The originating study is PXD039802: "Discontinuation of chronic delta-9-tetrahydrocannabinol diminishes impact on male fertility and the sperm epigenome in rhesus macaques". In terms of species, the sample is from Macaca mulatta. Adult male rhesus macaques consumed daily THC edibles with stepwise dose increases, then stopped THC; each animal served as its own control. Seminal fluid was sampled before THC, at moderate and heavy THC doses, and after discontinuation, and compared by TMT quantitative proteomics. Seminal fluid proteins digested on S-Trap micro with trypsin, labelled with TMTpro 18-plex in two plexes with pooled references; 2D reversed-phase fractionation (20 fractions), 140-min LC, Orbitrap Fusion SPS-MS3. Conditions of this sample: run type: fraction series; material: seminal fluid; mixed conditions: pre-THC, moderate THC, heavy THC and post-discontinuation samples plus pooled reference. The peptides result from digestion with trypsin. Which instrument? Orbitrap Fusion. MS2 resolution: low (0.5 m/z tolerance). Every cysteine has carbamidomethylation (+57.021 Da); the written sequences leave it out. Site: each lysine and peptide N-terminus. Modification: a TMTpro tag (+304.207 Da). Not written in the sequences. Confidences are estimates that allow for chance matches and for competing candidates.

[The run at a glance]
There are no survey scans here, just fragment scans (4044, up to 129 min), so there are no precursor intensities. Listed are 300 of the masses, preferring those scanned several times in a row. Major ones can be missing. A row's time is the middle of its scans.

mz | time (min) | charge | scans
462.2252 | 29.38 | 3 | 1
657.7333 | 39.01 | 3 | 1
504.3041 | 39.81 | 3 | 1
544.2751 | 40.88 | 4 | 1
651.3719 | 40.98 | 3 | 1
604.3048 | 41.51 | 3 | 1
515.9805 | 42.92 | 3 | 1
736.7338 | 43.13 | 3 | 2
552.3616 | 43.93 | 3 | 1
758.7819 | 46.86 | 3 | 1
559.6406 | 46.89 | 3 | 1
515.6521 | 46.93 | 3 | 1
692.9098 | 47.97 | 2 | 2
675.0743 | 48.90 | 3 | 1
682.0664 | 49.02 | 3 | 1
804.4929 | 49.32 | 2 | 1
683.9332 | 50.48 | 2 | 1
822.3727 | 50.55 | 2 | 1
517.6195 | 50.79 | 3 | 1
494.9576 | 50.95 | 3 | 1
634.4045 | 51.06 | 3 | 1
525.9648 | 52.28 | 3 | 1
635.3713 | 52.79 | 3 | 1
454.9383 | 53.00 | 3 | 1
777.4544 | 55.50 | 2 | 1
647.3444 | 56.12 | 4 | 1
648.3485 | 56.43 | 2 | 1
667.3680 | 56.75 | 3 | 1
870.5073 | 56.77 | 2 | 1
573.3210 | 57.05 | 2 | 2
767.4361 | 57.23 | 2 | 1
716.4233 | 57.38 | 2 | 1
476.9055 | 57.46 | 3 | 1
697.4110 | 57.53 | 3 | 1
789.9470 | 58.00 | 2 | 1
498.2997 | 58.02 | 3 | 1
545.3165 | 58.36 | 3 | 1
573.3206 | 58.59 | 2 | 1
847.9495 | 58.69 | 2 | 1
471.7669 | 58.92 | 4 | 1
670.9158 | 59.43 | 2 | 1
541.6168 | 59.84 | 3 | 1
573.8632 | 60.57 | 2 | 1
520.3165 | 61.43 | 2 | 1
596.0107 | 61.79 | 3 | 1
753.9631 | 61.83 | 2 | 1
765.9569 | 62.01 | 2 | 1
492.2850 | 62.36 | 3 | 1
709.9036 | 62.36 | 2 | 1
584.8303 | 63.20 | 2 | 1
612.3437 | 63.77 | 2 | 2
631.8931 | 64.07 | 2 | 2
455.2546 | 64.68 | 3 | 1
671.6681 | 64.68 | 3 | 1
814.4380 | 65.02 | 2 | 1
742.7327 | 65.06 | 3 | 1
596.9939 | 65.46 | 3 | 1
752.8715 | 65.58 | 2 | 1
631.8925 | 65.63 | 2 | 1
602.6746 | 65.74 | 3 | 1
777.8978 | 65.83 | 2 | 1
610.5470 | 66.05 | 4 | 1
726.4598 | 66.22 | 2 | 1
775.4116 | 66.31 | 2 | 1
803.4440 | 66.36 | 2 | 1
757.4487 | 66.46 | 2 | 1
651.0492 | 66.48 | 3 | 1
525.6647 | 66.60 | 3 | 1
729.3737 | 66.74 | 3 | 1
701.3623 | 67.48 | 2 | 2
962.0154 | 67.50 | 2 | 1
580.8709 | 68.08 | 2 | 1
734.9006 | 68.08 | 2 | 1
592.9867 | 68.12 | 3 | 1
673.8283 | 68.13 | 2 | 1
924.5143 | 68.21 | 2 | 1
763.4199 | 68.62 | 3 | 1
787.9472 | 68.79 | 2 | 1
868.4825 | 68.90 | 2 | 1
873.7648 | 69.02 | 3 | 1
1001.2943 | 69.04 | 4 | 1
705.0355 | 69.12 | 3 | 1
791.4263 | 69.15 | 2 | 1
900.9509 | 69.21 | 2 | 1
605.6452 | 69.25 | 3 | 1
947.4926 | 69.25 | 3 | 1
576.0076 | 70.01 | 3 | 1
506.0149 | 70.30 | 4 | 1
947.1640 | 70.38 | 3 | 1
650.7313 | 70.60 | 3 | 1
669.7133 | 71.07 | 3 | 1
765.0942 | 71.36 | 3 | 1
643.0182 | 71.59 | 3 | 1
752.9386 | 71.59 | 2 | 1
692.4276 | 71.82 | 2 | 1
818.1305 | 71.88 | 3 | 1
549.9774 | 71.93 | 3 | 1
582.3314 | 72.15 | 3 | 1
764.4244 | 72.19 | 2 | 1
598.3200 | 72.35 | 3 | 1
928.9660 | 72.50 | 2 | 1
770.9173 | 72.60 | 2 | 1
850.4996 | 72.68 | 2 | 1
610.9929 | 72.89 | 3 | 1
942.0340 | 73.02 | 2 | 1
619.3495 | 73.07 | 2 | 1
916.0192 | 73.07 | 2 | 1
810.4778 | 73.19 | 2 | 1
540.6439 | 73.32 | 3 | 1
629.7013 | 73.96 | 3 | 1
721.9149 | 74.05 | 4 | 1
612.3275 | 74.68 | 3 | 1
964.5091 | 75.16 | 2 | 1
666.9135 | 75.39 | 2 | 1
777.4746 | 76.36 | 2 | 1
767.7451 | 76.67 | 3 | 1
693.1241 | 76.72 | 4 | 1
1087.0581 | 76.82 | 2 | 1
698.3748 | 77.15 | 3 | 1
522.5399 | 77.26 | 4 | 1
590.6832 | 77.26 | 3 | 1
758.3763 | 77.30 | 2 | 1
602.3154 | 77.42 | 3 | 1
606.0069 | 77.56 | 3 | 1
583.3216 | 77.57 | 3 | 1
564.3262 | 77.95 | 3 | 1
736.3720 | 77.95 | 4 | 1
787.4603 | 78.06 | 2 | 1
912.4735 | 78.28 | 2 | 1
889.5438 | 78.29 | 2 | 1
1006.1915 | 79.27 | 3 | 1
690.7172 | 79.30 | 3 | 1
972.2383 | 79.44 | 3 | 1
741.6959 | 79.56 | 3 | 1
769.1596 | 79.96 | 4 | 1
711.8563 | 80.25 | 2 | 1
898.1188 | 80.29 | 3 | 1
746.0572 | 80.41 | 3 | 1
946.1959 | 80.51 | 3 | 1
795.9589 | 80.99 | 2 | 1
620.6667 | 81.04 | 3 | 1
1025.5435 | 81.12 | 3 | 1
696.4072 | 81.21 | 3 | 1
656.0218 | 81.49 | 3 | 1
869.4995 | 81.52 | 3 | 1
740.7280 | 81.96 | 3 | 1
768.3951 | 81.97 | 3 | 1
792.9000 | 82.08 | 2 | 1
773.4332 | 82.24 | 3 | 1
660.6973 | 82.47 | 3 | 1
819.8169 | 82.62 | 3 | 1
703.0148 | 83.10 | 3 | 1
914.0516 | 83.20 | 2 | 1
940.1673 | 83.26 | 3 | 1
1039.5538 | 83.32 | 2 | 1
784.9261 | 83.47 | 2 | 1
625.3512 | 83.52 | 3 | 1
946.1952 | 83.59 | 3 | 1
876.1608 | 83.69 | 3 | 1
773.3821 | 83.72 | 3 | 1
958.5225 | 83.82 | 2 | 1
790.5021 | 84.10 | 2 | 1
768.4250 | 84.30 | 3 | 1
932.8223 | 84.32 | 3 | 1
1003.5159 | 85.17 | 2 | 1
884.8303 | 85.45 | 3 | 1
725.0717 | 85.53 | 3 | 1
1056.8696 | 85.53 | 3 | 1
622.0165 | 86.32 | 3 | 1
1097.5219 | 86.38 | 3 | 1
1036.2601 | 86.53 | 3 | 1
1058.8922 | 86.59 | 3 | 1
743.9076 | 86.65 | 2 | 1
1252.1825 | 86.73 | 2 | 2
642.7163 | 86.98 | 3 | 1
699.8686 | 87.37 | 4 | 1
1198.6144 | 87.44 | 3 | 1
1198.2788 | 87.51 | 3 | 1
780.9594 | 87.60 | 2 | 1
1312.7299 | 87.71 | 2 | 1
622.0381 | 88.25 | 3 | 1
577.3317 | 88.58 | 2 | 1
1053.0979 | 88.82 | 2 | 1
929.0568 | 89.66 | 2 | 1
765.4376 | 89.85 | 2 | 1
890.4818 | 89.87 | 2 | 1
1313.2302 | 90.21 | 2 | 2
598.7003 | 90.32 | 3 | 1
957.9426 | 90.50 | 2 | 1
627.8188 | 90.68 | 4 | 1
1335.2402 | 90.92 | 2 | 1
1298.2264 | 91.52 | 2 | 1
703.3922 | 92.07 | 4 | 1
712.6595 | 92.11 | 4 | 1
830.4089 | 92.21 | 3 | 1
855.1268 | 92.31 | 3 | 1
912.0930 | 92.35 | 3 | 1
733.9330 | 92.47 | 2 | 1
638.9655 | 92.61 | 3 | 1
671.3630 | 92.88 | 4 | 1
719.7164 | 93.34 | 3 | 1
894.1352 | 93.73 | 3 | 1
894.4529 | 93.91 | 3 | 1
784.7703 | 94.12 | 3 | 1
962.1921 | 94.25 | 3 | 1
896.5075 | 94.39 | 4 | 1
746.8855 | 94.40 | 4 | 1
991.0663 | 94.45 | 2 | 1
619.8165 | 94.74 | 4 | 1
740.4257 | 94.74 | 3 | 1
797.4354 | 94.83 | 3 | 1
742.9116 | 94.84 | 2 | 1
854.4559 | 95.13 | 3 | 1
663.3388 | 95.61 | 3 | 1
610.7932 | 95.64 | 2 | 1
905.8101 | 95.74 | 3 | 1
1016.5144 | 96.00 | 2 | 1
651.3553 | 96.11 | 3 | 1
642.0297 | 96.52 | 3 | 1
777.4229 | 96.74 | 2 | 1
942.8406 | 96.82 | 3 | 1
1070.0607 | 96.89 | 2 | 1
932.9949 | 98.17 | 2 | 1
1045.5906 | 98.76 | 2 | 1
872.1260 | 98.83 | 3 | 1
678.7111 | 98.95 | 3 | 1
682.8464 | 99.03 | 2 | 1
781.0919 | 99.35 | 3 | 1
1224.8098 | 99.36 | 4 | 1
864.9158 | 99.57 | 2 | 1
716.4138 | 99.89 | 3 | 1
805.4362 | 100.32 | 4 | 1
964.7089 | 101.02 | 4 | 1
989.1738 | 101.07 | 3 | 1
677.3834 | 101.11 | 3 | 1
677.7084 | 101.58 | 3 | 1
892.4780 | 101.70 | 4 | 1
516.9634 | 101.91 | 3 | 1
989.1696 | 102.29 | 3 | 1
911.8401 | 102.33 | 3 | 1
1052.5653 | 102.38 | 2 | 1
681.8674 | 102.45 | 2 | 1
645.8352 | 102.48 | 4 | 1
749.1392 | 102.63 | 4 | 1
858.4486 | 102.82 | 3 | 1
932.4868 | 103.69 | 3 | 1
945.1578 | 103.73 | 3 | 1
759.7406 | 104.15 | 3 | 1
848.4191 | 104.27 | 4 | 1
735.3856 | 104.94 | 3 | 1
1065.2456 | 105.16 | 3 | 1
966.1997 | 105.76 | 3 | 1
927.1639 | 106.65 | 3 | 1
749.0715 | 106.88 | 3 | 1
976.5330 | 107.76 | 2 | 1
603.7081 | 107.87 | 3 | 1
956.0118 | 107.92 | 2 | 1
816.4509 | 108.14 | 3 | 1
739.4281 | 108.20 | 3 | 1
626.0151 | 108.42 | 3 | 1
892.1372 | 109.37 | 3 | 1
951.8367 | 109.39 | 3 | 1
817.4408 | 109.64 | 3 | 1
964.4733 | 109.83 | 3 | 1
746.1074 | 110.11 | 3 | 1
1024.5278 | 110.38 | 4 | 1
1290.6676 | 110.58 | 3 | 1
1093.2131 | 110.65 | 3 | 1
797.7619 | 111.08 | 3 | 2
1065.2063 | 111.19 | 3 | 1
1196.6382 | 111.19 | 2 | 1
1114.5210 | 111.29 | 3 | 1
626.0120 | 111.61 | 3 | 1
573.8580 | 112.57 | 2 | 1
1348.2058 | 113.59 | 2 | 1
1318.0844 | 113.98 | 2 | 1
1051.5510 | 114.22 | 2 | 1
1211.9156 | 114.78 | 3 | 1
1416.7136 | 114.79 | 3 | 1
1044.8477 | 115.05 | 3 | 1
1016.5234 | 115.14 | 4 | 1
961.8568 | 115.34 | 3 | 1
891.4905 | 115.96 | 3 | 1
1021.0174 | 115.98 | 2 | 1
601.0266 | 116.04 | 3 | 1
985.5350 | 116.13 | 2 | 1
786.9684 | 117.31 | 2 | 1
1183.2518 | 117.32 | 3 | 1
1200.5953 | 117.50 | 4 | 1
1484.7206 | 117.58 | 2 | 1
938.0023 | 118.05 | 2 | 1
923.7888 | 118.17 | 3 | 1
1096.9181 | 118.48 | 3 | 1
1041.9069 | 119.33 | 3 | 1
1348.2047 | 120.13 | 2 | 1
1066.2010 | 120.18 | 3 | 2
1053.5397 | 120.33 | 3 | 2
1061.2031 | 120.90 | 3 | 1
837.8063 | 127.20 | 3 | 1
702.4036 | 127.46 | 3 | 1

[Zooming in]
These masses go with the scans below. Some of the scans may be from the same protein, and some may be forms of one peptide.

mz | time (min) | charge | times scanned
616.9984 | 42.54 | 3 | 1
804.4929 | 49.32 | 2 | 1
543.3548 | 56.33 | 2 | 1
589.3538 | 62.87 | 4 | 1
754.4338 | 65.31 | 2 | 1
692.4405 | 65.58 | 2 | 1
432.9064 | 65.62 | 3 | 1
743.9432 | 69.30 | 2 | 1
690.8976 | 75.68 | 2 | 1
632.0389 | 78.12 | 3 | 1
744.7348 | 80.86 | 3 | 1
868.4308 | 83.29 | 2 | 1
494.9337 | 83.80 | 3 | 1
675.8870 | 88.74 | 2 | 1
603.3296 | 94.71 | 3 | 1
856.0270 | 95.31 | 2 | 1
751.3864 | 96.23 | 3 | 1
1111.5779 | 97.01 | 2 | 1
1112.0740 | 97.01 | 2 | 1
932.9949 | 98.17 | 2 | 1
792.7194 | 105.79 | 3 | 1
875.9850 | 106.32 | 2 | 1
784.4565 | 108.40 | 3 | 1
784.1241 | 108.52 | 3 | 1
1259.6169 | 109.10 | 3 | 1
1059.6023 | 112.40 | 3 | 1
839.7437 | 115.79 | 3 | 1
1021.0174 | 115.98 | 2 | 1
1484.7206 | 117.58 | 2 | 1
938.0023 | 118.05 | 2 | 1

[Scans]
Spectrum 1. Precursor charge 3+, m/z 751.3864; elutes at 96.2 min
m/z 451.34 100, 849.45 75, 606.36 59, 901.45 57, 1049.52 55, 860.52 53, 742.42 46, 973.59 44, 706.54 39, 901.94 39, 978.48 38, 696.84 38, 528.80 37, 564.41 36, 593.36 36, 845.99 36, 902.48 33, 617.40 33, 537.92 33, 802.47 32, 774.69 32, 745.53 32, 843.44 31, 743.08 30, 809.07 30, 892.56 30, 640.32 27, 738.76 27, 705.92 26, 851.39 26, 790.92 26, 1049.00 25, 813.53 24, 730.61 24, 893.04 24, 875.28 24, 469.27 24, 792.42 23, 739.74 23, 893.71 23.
Interpreted peaks: 469.27 -> y3 | 606.36 -> y4 | 792.42 -> y5 | 849.45 -> y6 | 978.48 -> y7 | 1049.52 -> y8 | 640.32 -> y10++ | 696.84 -> y11++ | 617.40 -> b4 | 860.52 -> b6 | 973.59 -> b7 | 537.92 -> b8++ | 892.56 -> b14++ | 528.80 -> b8-H2O++ | 593.36 -> b9-H2O++
Likeliest peptide: ALGAQDLTEAEGWHFFR [0.99]

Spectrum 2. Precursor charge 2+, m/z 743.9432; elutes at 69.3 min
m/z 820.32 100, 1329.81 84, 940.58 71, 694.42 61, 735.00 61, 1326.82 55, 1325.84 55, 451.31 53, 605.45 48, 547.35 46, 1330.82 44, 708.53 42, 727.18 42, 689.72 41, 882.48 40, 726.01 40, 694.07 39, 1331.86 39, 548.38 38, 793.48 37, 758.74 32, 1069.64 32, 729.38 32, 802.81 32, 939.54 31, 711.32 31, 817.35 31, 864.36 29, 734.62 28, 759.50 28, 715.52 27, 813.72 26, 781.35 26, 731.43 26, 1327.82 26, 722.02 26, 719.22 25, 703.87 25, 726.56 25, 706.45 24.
Interpreted peaks: -
Likeliest peptide: unidentified

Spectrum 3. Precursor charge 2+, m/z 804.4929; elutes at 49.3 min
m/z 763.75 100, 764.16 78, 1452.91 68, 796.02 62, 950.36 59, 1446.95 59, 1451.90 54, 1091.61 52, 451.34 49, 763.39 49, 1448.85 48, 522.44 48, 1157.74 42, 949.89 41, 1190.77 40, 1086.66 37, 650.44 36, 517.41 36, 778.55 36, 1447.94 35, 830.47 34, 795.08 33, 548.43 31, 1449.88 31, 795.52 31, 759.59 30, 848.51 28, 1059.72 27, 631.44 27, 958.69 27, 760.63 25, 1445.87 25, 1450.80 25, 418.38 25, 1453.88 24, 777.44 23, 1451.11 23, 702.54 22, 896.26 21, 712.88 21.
Interpreted peaks: 451.34 -> y1 | 522.44 -> y2 | 650.44 -> y3 | 778.55 -> y4 | 1091.61 -> y7 | 1190.77 -> y8 | 418.38 -> b1 | 517.41 -> b2 | 631.44 -> b3 | 702.54 -> b4 | 830.47 -> b5 | 958.69 -> b6 | 1086.66 -> b7 | 1157.74 -> b8 | 795.52 -> parent-H2O++
Likeliest peptide: LVNAQQQAK [0.99]

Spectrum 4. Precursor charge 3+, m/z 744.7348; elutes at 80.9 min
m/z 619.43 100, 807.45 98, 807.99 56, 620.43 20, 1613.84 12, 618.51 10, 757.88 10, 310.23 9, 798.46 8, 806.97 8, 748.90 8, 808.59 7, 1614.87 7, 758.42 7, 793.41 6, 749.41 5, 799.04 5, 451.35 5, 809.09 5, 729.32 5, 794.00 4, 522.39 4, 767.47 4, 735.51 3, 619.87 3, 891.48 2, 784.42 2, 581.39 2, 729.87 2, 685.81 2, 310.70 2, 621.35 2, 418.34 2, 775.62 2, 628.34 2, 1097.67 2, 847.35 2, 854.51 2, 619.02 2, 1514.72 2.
Interpreted peaks: 451.35 -> y1 | 522.39 -> y2 | 619.43 -> y3 | 310.23 -> y3++ | 775.62 -> y5 | 418.34 -> b1 | 581.39 -> b2 | 767.47 -> b3 | 854.51 -> b4 | 1097.67 -> b6 | 729.32 -> b10++ | 1514.72 -> b11 | 757.88 -> b11++ | 1613.84 -> b12 | 807.45 -> b12++ | 891.48 -> b14++ | 748.90 -> b11-H2O++ | 798.46 -> b12-H2O++ | 1614.87 -> b12 isotope
Likeliest peptide: LYWSDQGTDSGVPAK [0.99]

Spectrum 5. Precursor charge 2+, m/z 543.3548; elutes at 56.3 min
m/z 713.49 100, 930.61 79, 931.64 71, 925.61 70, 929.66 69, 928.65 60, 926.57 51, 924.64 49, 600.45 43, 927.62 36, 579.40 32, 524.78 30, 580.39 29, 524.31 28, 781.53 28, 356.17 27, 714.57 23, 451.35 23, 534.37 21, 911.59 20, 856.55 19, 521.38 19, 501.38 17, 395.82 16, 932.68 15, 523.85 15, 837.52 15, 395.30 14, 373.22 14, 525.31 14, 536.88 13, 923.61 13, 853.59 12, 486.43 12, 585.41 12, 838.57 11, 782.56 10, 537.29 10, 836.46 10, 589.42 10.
Interpreted peaks: 373.22 -> y3 | 486.43 -> y4 | 585.41 -> y5 | 501.38 -> b2 | 600.45 -> b3 | 713.49 -> b4 | 911.59 -> b6 | 356.17 -> y3-NH3 | 534.37 -> parent-H2O++ | 714.57 -> b4 isotope
Likeliest peptide: PVVLPTR [0.95]

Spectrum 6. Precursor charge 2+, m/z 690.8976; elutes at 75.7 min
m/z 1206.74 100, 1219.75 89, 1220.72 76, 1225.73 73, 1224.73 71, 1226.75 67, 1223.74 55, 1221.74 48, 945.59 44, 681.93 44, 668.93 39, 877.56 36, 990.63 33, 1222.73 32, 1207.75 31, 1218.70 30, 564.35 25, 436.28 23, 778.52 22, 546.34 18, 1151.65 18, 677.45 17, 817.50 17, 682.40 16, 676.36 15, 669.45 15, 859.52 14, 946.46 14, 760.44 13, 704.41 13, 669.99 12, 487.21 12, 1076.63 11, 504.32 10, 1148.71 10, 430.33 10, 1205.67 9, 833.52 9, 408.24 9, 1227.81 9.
Interpreted peaks: 504.32 -> y4 | 704.41 -> y6 | 817.50 -> y7 | 945.59 -> y8 | 436.28 -> b1 | 564.35 -> b2 | 677.45 -> b3 | 778.52 -> b4 | 877.56 -> b5 | 990.63 -> b6 | 1206.74 -> b8 | 487.21 -> y4-NH3 | 546.34 -> b2-H2O | 760.44 -> b4-H2O | 859.52 -> b5-H2O | 408.24 -> a1 | 681.93 -> parent-H2O++ | 946.46 -> y8 isotope | 1207.75 -> b8 isotope
Likeliest peptide: MQLTVLTDR [0.99]

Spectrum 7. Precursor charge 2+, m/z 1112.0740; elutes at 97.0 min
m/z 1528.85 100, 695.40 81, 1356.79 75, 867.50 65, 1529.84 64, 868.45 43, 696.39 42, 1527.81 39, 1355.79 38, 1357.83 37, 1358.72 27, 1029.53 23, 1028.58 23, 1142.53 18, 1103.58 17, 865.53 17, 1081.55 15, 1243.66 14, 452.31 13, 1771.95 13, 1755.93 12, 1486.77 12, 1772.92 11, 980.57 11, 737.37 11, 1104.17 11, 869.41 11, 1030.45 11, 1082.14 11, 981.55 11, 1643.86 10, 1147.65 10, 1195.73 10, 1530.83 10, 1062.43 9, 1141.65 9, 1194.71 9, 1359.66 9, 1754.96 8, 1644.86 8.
Interpreted peaks: 737.37 -> y6 | 1029.53 -> y8 | 1142.53 -> y9 | 1243.66 -> y10 | 1356.79 -> y11 | 1528.85 -> y13 | 1643.86 -> y14 | 1771.95 -> y15 | 452.31 -> b1 | 695.40 -> b3 | 867.50 -> b5 | 980.57 -> b6 | 1081.55 -> b7 | 1194.71 -> b8 | 1486.77 -> b10 | 696.39 -> b3 isotope | 868.45 -> b5 isotope | 1030.45 -> y8 isotope | 1357.83 -> y11 isotope | 1529.84 -> y13 isotope | 1644.86 -> y14 isotope | 1772.92 -> y15 isotope
Likeliest peptide: FQDGDLTLYQ[+0.9840]SNTFLR [0.50]; alternatively another sequence or form [0.50]

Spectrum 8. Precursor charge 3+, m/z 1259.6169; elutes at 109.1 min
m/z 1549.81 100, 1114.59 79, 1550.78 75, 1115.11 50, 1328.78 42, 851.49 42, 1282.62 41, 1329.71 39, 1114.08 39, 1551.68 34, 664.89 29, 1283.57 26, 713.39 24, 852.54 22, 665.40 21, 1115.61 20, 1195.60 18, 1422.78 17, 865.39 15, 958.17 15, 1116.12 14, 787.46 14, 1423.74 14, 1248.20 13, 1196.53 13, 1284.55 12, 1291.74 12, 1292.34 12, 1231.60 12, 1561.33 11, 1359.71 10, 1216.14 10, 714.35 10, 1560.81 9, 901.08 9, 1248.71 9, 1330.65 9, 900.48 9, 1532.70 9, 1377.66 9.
Interpreted peaks: 851.49 -> y7 | 1231.60 -> y11 | 1328.78 -> y12 | 664.89 -> y12++ | 900.48 -> y16++ | 1114.08 -> y20++ | 1195.60 -> b7 | 1282.62 -> b8 | 1549.81 -> b11 | 852.54 -> y7 isotope | 1196.53 -> b7 isotope | 1283.57 -> b8 isotope | 1329.71 -> y12 isotope | 1550.78 -> b11 isotope
Likeliest peptide: CTEEGQWSPGIPVCAPITCPPPSVPM[+15.9949]FATLR as its M+1 isotope [0.60]; alternatively another sequence or form [0.40]

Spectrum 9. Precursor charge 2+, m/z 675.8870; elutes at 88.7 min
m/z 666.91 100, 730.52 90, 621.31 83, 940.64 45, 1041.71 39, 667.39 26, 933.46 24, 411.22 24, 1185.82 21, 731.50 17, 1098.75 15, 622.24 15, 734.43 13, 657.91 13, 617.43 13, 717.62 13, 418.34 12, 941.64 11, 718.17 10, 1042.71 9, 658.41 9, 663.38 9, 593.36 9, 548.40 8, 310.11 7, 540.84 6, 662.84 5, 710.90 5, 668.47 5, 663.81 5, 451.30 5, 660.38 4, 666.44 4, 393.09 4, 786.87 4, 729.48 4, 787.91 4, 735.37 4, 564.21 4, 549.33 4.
Interpreted peaks: 310.11 -> y3 | 411.22 -> y4 | 621.31 -> y6 | 734.43 -> y7 | 933.46 -> y9 | 418.34 -> b1 | 617.43 -> b3 | 730.52 -> b4 | 940.64 -> b6 | 1041.71 -> b7 | 1098.75 -> b8 | 1185.82 -> b9 | 393.09 -> y4-H2O | 666.91 -> parent-H2O++ | 622.24 -> y6 isotope | 731.50 -> b4 isotope | 735.37 -> y7 isotope | 941.64 -> b6 isotope | 1042.71 -> b7 isotope
Likeliest peptide: IAQLPLTGSM[+15.9949] [0.99]

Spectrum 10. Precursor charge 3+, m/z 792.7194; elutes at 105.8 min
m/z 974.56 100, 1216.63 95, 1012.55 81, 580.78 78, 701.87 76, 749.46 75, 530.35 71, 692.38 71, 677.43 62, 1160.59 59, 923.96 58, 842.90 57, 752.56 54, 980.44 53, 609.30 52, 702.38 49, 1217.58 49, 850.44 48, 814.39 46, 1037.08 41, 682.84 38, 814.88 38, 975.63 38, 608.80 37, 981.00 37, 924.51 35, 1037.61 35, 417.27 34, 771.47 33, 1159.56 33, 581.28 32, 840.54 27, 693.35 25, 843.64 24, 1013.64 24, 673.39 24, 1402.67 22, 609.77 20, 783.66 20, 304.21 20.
Interpreted peaks: 304.21 -> y2 | 417.27 -> y3 | 530.35 -> y4 | 677.43 -> y5 | 840.54 -> y6 | 1012.55 -> y8 | 1159.56 -> y9 | 1216.63 -> y10 | 608.80 -> y10++ | 1402.67 -> y11 | 701.87 -> y11++ | 814.39 -> y13++ | 842.90 -> y14++ | 692.38 -> b3 | 749.46 -> b4 | 974.56 -> b6 | 1160.59 -> b7 | 682.84 -> b9++ | 850.44 -> b12++ | 923.96 -> b13++ | 980.44 -> b14++ | 1037.08 -> b15++ | 693.35 -> b3 isotope | 975.63 -> b6 isotope | 1013.64 -> y8 isotope
Likeliest peptide: NSWGPQWGM[+15.9949]N[+0.9840]GYFLIER [0.95]

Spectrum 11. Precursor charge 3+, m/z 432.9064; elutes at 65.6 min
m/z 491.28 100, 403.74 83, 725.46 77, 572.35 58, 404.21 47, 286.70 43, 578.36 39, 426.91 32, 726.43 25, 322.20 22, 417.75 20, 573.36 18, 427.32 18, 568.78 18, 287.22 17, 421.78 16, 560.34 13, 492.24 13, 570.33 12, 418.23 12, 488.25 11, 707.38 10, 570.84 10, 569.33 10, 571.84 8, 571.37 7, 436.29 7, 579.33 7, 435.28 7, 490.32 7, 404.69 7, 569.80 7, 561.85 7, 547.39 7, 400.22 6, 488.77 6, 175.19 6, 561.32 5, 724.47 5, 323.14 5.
Interpreted peaks: 175.19 -> y1 | 322.20 -> y2 | 435.28 -> y3 | 572.35 -> y4 | 286.70 -> y4++ | 403.74 -> y6++ | 491.28 -> b2 | 578.36 -> b3 | 725.46 -> b4 | 488.25 -> b6++ | 561.85 -> b7++ | 418.23 -> y3-NH3 | 560.34 -> b3-H2O | 707.38 -> b4-H2O | 426.91 -> parent-H2O+++ | 492.24 -> b2 isotope | 561.32 -> b3-H2O isotope | 573.36 -> y4 isotope | 579.33 -> b3 isotope | 726.43 -> b4 isotope
Likeliest peptide: ADSFHIFR [0.99]

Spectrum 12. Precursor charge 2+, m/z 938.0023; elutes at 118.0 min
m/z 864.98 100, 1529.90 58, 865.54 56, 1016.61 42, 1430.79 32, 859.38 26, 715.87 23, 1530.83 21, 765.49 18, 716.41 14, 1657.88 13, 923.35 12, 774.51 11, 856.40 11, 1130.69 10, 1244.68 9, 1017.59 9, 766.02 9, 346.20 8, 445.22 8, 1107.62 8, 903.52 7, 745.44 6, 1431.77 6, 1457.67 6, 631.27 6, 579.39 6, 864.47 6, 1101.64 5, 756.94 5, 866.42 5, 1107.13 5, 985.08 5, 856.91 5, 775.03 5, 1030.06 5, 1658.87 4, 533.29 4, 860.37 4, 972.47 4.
Interpreted peaks: 346.20 -> y3 | 445.22 -> y4 | 631.27 -> y5 | 745.44 -> y6 | 859.38 -> y7 | 972.47 -> y8 | 1101.64 -> y9 | 1457.67 -> y12 | 533.29 -> b2 | 774.51 -> b4 | 903.52 -> b5 | 1016.61 -> b6 | 1130.69 -> b7 | 1244.68 -> b8 | 1430.79 -> b9 | 1529.90 -> b10 | 1657.88 -> b11 | 860.37 -> y7 isotope | 1017.59 -> b6 isotope | 1431.77 -> b9 isotope | 1530.83 -> b10 isotope | 1658.87 -> b11 isotope
Likeliest peptide: LDLQEINNWVQAQ [0.99]

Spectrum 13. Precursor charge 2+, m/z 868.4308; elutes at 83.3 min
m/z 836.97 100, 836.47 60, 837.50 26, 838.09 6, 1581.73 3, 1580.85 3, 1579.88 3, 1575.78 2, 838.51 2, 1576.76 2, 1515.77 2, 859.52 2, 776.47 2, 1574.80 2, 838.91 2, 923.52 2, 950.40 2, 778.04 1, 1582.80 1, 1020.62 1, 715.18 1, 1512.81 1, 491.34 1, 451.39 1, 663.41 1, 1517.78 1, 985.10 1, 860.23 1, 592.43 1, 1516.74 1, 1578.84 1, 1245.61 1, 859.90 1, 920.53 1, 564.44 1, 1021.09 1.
Interpreted peaks: -
Likeliest peptide: GETALFM[+15.9949]CSPFR [0.90]

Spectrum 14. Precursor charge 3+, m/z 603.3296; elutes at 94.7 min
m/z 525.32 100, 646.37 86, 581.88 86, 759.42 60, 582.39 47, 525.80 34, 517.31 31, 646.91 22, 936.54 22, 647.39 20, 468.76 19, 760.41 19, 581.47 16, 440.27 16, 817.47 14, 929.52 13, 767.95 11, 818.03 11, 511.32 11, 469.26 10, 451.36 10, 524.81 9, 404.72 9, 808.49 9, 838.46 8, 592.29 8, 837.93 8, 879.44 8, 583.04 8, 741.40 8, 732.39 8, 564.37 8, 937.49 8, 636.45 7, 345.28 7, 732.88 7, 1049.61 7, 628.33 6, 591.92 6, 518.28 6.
Interpreted peaks: 345.28 -> y3 | 517.31 -> y5 | 646.37 -> y6 | 759.42 -> y7 | 929.52 -> y9 | 564.37 -> b2 | 808.49 -> b4 | 404.72 -> b4++ | 879.44 -> b5 | 440.27 -> b5++ | 936.54 -> b6 | 468.76 -> b6++ | 1049.61 -> b7 | 525.32 -> b7++ | 581.88 -> b8++ | 732.39 -> b11++ | 767.95 -> b12++ | 817.47 -> b13++ | 628.33 -> y6-H2O | 741.40 -> y7-H2O | 518.28 -> y5 isotope | 760.41 -> y7 isotope | 937.49 -> b6 isotope
Likeliest peptide: VCPFAGILEN[+0.9840]GAVR [0.90]

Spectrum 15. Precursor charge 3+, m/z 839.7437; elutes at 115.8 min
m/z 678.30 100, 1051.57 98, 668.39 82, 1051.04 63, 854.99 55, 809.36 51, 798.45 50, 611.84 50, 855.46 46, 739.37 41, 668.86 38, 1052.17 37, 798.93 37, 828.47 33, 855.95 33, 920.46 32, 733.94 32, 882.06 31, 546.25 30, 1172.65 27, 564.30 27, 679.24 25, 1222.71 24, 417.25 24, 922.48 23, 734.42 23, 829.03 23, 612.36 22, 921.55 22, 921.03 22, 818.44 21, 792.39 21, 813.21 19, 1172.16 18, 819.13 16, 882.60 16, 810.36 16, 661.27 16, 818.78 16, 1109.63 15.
Interpreted peaks: 417.25 -> y3 | 564.30 -> y4 | 678.30 -> y5 | 809.36 -> y6 | 922.48 -> y7 | 1051.57 -> y8 | 739.37 -> b4 | 1109.63 -> b8 | 1222.71 -> b9 | 611.84 -> b9++ | 668.39 -> b10++ | 798.45 -> b12++ | 854.99 -> b13++ | 920.46 -> b14++ | 1051.04 -> b16++ | 1172.16 -> b18++ | 546.25 -> y4-H2O | 661.27 -> y5-NH3 | 792.39 -> y6-NH3 | 818.44 -> b5-H2O | 679.24 -> y5 isotope | 810.36 -> y6 isotope
Likeliest peptide: ATFDPDTGLLMEIMNM[+15.9949]NQR [0.99]

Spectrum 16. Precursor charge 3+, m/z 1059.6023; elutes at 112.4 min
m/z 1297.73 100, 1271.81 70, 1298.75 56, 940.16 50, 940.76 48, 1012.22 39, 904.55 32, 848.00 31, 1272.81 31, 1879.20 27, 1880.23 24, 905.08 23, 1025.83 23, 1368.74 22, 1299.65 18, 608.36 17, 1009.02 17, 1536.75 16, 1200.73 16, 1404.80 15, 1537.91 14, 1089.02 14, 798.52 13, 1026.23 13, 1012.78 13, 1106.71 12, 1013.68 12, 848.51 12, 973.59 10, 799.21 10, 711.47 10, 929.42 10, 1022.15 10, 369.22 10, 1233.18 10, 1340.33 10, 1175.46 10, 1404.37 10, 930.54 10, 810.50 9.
Interpreted peaks: 369.22 -> y3 | 1297.73 -> y14 | 1368.74 -> y15 | 1271.81 -> b9 | 798.52 -> b12++ | 848.00 -> b13++ | 1879.20 -> b15 | 940.16 -> b15++ | 1340.33 -> b24++ | 1404.37 -> b26++ | 904.55 -> y19++ or b14++ | 1200.73 -> b8 or y13 | 1272.81 -> b9 isotope | 1298.75 -> y14 isotope | 1880.23 -> b15 isotope
Likeliest peptide: LLAEQEVLAPQVVLAPGGGAAYNLGAPPR as its M+1 isotope [0.60]; alternatively another sequence or form [0.40]

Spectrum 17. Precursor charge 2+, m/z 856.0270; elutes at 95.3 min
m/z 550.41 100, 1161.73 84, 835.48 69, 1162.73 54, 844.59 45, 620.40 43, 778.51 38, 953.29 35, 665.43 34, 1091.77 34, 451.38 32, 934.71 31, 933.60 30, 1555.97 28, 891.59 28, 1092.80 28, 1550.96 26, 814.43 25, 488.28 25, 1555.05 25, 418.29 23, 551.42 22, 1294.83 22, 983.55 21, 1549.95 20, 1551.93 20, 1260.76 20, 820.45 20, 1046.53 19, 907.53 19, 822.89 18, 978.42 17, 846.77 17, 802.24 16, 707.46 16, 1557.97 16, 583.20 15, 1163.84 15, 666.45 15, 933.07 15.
Interpreted peaks: 451.38 -> y1 | 550.41 -> y2 | 665.43 -> y3 | 778.51 -> y4 | 891.59 -> y5 | 1091.77 -> y7 | 418.29 -> b1 | 620.40 -> b3 | 707.46 -> b4 | 820.45 -> b5 | 933.60 -> b6 | 1046.53 -> b7 | 1161.73 -> b8 | 1260.76 -> b9 | 551.42 -> y2 isotope | 666.45 -> y3 isotope | 1092.80 -> y7 isotope | 1162.73 -> b8 isotope
Likeliest peptide: ISDSLILDVK [0.99]

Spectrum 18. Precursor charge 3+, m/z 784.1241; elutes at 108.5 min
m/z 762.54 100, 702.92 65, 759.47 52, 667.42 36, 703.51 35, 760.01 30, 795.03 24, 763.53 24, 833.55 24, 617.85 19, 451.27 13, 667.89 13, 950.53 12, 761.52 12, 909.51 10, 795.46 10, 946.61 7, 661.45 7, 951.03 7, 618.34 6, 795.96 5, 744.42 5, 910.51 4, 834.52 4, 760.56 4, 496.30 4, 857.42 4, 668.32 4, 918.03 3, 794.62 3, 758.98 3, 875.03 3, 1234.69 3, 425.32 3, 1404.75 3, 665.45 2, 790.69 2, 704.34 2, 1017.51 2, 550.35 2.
Interpreted peaks: 451.27 -> y1 | 665.45 -> y3 | 762.54 -> y4 | 833.55 -> y5 | 946.61 -> y6 | 661.45 -> b4 | 909.51 -> b6 | 1234.69 -> b9 | 617.85 -> b9++ | 667.42 -> b10++ | 1404.75 -> b11 | 702.92 -> b11++ | 759.47 -> b12++ | 950.53 -> b16++ | 795.03 -> y12++ or b13++ | 763.53 -> y4 isotope | 910.51 -> b6 isotope
Likeliest peptide: EAGVTFPDIVAIAPDVK [0.99]

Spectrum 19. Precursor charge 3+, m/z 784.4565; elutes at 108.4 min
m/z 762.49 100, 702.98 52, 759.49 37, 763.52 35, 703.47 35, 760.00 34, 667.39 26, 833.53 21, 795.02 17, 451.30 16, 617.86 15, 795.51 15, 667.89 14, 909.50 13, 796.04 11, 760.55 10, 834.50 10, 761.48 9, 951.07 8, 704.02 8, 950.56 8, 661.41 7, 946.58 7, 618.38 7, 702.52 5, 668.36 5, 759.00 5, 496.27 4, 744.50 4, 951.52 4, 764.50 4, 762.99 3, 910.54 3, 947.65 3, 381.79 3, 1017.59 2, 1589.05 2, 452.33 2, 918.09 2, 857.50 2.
Interpreted peaks: 451.30 -> y1 | 833.53 -> y5 | 946.58 -> y6 | 1017.59 -> y7 | 661.41 -> b4 | 909.50 -> b6 | 617.86 -> b9++ | 667.39 -> b10++ | 702.98 -> b11++ | 759.49 -> b12++ | 762.49 -> y4 or b5 | 795.02 -> y12++ or b13++ | 452.33 -> y1 isotope | 834.50 -> y5 isotope | 910.54 -> b6 isotope | 947.65 -> y6 isotope
Likeliest peptide: EAGVTFPDIVAIAPDVK as its M+1 isotope [0.99]

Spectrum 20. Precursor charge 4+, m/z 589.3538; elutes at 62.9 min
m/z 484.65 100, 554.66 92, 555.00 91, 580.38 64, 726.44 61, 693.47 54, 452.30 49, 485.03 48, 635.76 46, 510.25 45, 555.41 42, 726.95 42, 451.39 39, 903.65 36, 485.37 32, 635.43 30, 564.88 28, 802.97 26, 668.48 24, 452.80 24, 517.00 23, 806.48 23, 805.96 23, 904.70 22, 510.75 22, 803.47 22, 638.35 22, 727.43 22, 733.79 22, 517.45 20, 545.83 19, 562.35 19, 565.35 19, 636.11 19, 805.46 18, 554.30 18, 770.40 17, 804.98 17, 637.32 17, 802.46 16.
Interpreted peaks: -
Likeliest peptide: no reliable match

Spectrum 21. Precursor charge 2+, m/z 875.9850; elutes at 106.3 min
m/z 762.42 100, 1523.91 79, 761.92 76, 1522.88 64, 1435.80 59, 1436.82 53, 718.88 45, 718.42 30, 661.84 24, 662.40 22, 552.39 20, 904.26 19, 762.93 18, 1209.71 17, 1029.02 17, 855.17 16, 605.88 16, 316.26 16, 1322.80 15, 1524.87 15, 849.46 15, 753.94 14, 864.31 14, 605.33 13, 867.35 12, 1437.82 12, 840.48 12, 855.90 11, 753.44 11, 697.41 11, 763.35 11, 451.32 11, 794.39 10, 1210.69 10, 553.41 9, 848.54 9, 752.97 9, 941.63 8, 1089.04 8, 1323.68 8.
Interpreted peaks: 316.26 -> y3 | 697.41 -> b4 | 794.39 -> b5 | 1209.71 -> b9 | 1322.80 -> b10 | 1435.80 -> b11 | 1522.88 -> b12 | 451.32 -> a2 | 1210.69 -> b9 isotope | 1323.68 -> b10 isotope | 1436.82 -> b11 isotope
Likeliest peptide: SSMSPTTNVLLSPL [0.90]

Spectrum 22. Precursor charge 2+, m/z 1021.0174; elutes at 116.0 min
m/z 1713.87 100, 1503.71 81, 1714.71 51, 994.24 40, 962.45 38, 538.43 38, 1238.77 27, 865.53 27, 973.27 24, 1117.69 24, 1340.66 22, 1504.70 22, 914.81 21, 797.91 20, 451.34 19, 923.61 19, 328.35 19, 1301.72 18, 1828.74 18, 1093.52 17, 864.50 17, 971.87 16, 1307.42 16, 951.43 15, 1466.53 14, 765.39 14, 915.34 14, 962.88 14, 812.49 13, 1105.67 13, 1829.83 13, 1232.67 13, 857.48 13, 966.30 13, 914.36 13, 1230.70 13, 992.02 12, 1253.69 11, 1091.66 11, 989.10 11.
Interpreted peaks: 328.35 -> y3 | 538.43 -> y5 | 951.43 -> b6 | 1253.69 -> b9 | 1340.66 -> b10 | 1503.71 -> b11 | 1713.87 -> b13 | 923.61 -> a6 | 1504.70 -> b11 isotope | 1714.71 -> b13 isotope
Likeliest peptide: NMCGLAACASYPIPLV [0.90]

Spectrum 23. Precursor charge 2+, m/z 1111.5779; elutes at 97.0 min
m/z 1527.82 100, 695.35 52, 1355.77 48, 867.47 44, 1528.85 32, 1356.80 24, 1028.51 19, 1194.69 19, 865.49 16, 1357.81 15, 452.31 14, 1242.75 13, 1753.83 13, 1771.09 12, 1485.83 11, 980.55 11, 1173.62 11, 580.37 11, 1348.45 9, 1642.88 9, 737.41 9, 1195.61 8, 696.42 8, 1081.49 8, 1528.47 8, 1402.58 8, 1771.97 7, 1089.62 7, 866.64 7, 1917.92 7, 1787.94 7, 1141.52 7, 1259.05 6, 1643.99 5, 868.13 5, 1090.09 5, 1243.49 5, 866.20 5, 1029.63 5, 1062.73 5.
Interpreted peaks: 737.41 -> y6 | 865.49 -> y7 | 1028.51 -> y8 | 1141.52 -> y9 | 1242.75 -> y10 | 1355.77 -> y11 | 1527.82 -> y13 | 1642.88 -> y14 | 452.31 -> b1 | 580.37 -> b2 | 695.35 -> b3 | 867.47 -> b5 | 980.55 -> b6 | 1081.49 -> b7 | 1194.69 -> b8 | 1485.83 -> b10 | 1787.94 -> b13 | 1753.83 -> y15-NH3 | 1917.92 -> b14-NH3 | 696.42 -> b3 isotope | 1029.63 -> y8 isotope | 1195.61 -> b8 isotope | 1356.80 -> y11 isotope | 1643.99 -> y14 isotope
Likeliest peptide: FQDGDLTLYQSNTFLR [0.99]

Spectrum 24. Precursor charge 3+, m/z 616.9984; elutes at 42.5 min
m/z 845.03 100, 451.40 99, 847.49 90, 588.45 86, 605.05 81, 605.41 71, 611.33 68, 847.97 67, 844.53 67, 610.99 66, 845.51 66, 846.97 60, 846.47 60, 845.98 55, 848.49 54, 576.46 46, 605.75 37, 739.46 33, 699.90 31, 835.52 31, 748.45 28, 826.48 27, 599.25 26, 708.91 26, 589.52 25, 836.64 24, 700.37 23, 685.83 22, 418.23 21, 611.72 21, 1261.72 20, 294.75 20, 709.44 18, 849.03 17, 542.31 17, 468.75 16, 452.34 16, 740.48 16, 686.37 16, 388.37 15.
Interpreted peaks: 451.40 -> y1 | 588.45 -> y2 | 294.75 -> y2++ | 748.45 -> y3 | 835.52 -> y4 | 418.23 -> y4++ | 468.75 -> y5++ | 576.46 -> b3 | 739.46 -> b4 | 826.48 -> b5 | 1261.72 -> b9 | 699.90 -> b10++ | 542.31 -> b8-H2O++ | 611.33 -> parent-H2O+++ | 452.34 -> y1 isotope | 589.52 -> y2 isotope | 740.48 -> b4 isotope
Likeliest peptide: TGIYSSTSCHK [0.99]

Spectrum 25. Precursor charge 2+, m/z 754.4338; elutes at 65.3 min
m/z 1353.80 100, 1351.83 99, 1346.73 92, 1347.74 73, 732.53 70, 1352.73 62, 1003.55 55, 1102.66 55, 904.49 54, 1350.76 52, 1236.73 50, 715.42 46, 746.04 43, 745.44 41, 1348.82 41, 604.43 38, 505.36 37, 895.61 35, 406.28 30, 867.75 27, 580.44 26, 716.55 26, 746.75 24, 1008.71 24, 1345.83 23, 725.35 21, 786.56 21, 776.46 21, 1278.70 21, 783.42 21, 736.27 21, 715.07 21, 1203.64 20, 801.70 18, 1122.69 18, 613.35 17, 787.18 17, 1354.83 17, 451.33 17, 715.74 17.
Interpreted peaks: 613.35 -> y5 | 776.46 -> y6 | 904.49 -> y7 | 1003.55 -> y8 | 1102.66 -> y9 | 406.28 -> b1 | 505.36 -> b2 | 604.43 -> b3 | 732.53 -> b4 | 895.61 -> b5 | 1008.71 -> b6 | 1122.69 -> b7 | 1236.73 -> b8 | 715.42 -> b4-NH3 | 745.44 -> parent-H2O++
Likeliest peptide: TVVQYLNNPR [0.99]

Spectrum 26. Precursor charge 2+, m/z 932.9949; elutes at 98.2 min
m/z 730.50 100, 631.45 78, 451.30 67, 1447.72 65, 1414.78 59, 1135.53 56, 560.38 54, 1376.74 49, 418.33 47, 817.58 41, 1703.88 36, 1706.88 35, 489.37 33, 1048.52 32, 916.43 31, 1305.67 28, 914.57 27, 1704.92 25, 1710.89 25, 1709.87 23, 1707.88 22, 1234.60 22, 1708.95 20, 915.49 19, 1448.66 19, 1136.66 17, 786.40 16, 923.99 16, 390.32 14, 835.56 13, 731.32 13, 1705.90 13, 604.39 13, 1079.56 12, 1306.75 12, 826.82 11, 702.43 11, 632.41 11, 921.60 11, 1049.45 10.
Interpreted peaks: 451.30 -> y3 | 786.40 -> y6 | 1048.52 -> y8 | 1135.53 -> y9 | 1234.60 -> y10 | 1305.67 -> y11 | 1376.74 -> y12 | 1447.72 -> y13 | 418.33 -> b1 | 489.37 -> b2 | 560.38 -> b3 | 631.45 -> b4 | 730.50 -> b5 | 817.58 -> b6 | 1079.56 -> b8 | 1414.78 -> b11 | 916.43 -> y7-NH3 | 914.57 -> b7-H2O | 390.32 -> a1 | 702.43 -> a5 | 923.99 -> parent-H2O++ | 632.41 -> b4 isotope | 731.32 -> b5 isotope | 1049.45 -> y8 isotope | 1306.75 -> y11 isotope | 1448.66 -> y13 isotope
Likeliest peptide: LAAAVSN[+0.9840]FGYDLYR [0.95]

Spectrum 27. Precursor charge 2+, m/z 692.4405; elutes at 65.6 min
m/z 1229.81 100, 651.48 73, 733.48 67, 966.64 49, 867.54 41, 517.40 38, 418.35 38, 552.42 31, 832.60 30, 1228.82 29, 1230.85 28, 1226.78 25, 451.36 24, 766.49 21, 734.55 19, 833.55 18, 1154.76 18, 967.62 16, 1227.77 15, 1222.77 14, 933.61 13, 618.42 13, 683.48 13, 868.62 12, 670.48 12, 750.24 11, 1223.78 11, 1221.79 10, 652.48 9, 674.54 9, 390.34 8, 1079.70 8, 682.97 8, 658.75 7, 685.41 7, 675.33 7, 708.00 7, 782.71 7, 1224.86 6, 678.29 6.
Interpreted peaks: 451.36 -> y1 | 552.42 -> y2 | 651.48 -> y3 | 766.49 -> y4 | 867.54 -> y5 | 966.64 -> y6 | 418.35 -> b1 | 517.40 -> b2 | 618.42 -> b3 | 733.48 -> b4 | 832.60 -> b5 | 933.61 -> b6 | 390.34 -> a1 | 683.48 -> parent-H2O++ | 652.48 -> y3 isotope | 734.55 -> b4 isotope | 833.55 -> b5 isotope | 868.62 -> y5 isotope | 967.62 -> y6 isotope
Likeliest peptide: LVTDVTK [0.99]

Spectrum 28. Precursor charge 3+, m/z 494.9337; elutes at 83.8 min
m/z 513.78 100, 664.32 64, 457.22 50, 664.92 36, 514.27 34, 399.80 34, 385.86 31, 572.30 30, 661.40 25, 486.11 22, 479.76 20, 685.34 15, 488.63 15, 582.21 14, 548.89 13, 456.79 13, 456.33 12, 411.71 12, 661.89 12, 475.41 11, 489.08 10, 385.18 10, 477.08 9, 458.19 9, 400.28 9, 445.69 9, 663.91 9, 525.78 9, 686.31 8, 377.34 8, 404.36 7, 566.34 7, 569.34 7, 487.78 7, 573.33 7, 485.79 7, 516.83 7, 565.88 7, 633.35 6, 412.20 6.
Interpreted peaks: 457.22 -> y4 | 572.30 -> y5 | 685.34 -> y6 | 411.71 -> y7++ | 404.36 -> b1 | 475.41 -> b2 | 661.40 -> b3 | 399.80 -> b4++ | 456.33 -> b5++ | 513.78 -> b6++ | 664.32 -> b9++ | 633.35 -> a3 | 489.08 -> parent-H2O+++ | 458.19 -> y4 isotope | 573.33 -> y5 isotope | 686.31 -> y6 isotope
Likeliest peptide: VAWHIDPFGH [0.99]

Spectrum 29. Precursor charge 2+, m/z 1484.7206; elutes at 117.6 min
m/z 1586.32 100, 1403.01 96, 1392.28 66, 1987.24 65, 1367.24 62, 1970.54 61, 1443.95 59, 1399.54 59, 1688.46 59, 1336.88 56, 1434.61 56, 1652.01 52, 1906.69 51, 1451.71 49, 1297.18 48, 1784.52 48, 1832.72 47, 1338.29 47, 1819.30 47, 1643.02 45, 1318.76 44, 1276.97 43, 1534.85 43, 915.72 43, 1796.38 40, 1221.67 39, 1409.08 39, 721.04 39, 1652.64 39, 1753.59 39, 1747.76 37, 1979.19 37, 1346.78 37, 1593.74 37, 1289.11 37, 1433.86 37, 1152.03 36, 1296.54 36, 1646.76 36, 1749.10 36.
Interpreted peaks: 1346.78 -> y11 | 1433.86 -> y12 | 1747.76 -> y14 | 1296.54 -> y22++ | 1534.85 -> b11
Likeliest peptide: ALSPAFELSQWSSTEYSTWTESR as its M+1 isotope [0.60]; alternatively PLPTFPTSECTSDVEPDTREMVR [0.10]; alternatively another sequence or form [0.30]
More than one peptide fits the precursor and some of the fragments.

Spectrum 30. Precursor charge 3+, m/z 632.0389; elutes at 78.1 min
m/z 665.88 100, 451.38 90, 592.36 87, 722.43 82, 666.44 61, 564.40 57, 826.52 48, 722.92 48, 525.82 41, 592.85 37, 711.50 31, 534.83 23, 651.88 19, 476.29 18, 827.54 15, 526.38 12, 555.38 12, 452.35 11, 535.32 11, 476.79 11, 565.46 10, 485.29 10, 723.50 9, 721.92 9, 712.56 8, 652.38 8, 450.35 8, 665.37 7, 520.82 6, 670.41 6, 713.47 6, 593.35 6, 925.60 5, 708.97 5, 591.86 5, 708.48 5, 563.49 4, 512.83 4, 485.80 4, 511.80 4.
Interpreted peaks: 451.38 -> y1 | 564.40 -> y2 | 711.50 -> y3 | 826.52 -> y4 | 925.60 -> y5 | 670.41 -> y9++ | 555.38 -> b2 | 652.38 -> b3 | 485.29 -> b6++ | 534.83 -> b7++ | 592.36 -> b8++ | 665.88 -> b9++ | 722.43 -> b10++ | 476.29 -> b6-H2O++ | 525.82 -> b7-H2O++ | 452.35 -> y1 isotope | 565.46 -> y2 isotope | 712.56 -> y3 isotope | 827.54 -> y4 isotope
Likeliest peptide: HLPSETVDFLK [0.99]

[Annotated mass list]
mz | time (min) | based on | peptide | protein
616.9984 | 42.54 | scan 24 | TGIYSSTSCHK | CTSH
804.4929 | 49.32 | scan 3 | LVNAQQQAK | WDR83OS
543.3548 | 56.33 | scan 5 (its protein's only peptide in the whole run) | PVVLPTR | Peptidase S1 domain-containing protein (A0A8J8YBV7) (rests on one peptide)
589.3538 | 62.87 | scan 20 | unlabelled | -
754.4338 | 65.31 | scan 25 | TVVQYLNNPR | LRP2
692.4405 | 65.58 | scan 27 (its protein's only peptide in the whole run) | LVTDVTK | AMBP (rests on one peptide)
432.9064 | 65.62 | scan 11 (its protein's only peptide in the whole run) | ADSFHIFR | SLC5A1 (rests on one peptide)
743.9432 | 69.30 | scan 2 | unlabelled | -
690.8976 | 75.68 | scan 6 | MQLTVLTDR | WDR83OS
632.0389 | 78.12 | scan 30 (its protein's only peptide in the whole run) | HLPSETVDFLK | APOD (rests on one peptide)
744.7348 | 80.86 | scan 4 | LYWSDQGTDSGVPAK | LRP2
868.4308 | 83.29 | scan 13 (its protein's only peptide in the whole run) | GETALFM[+15.9949]CSPFR | DEFB132 (rests on one peptide)
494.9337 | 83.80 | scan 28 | VAWHIDPFGH | WDR83OS
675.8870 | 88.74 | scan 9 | IAQLPLTGSM[+15.9949] | SERPINF1
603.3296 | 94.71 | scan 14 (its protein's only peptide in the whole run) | VCPFAGILEN[+0.9840]GAVR | APOH (rests on one peptide)
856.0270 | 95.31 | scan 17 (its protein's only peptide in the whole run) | ISDSLILDVK | BPIFA2 (rests on one peptide)
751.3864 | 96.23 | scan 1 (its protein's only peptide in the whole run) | ALGAQDLTEAEGWHFFR | SAT2 (rests on one peptide)
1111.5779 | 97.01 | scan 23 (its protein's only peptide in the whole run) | FQDGDLTLYQSNTFLR | GSTP1 (rests on one peptide)
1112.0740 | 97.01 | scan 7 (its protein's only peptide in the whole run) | FQDGDLTLYQ[+0.9840]SNTFLR (uncertain) | GSTP1, if the peptide is right (rests on one peptide)
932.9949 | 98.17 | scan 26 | LAAAVSN[+0.9840]FGYDLYR | SERPINF1
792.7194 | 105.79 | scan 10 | NSWGPQWGM[+15.9949]N[+0.9840]GYFLIER | CTSH
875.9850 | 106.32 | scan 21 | SSMSPTTNVLLSPL | SERPINF1
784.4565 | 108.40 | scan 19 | EAGVTFPDIVAIAPDVK as its M+1 isotope | PGLYRP2
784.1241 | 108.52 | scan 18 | EAGVTFPDIVAIAPDVK | PGLYRP2
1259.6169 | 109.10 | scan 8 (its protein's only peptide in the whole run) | CTEEGQWSPGIPVCAPITCPPPSVPM[+15.9949]FATLR as its M+1 isotope (uncertain) | APOH, if the peptide is right (rests on one peptide)
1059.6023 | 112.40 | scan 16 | LLAEQEVLAPQVVLAPGGGAAYNLGAPPR as its M+1 isotope (uncertain) | WDR83OS, if the peptide is right
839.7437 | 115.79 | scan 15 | ATFDPDTGLLMEIMNM[+15.9949]NQR | WDR83OS
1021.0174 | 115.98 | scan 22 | NMCGLAACASYPIPLV | CTSH
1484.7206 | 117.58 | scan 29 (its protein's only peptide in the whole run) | ALSPAFELSQWSSTEYSTWTESR as its M+1 isotope (uncertain) | NCSTN, if the peptide is right (rests on one peptide)
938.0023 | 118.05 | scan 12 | LDLQEINNWVQAQ | SERPINF1

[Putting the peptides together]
- Scans 3, 6, 15 and 28: 4 peptides of Alpha-mannosidase (WDR83OS, F7BW43). These scans cover residues 192-201, 339-347, 616-634 and 791-799 of its 1013 residues. Scan 16 may belong here too.
- Scans 4 and 25: 2 peptides of Low-density lipoprotein receptor-related protein 2 (LRP2, A0A5F8ALS4). These scans cover residues 820-829 and 1890-1904 of its 4660 residues.
- Scans 9, 12, 21 and 26: 4 peptides of Serpin family F member 1 (SERPINF1, F6ZGR2). These scans cover residues 54-67, 70-83, 175-187 and 263-272 of its 418 residues.
- Scans 10, 22 and 24: 3 peptides of Pro-cathepsin H (CTSH, F6R7P5). These scans cover residues 264-274, 301-317 and 320-335 of its 335 residues.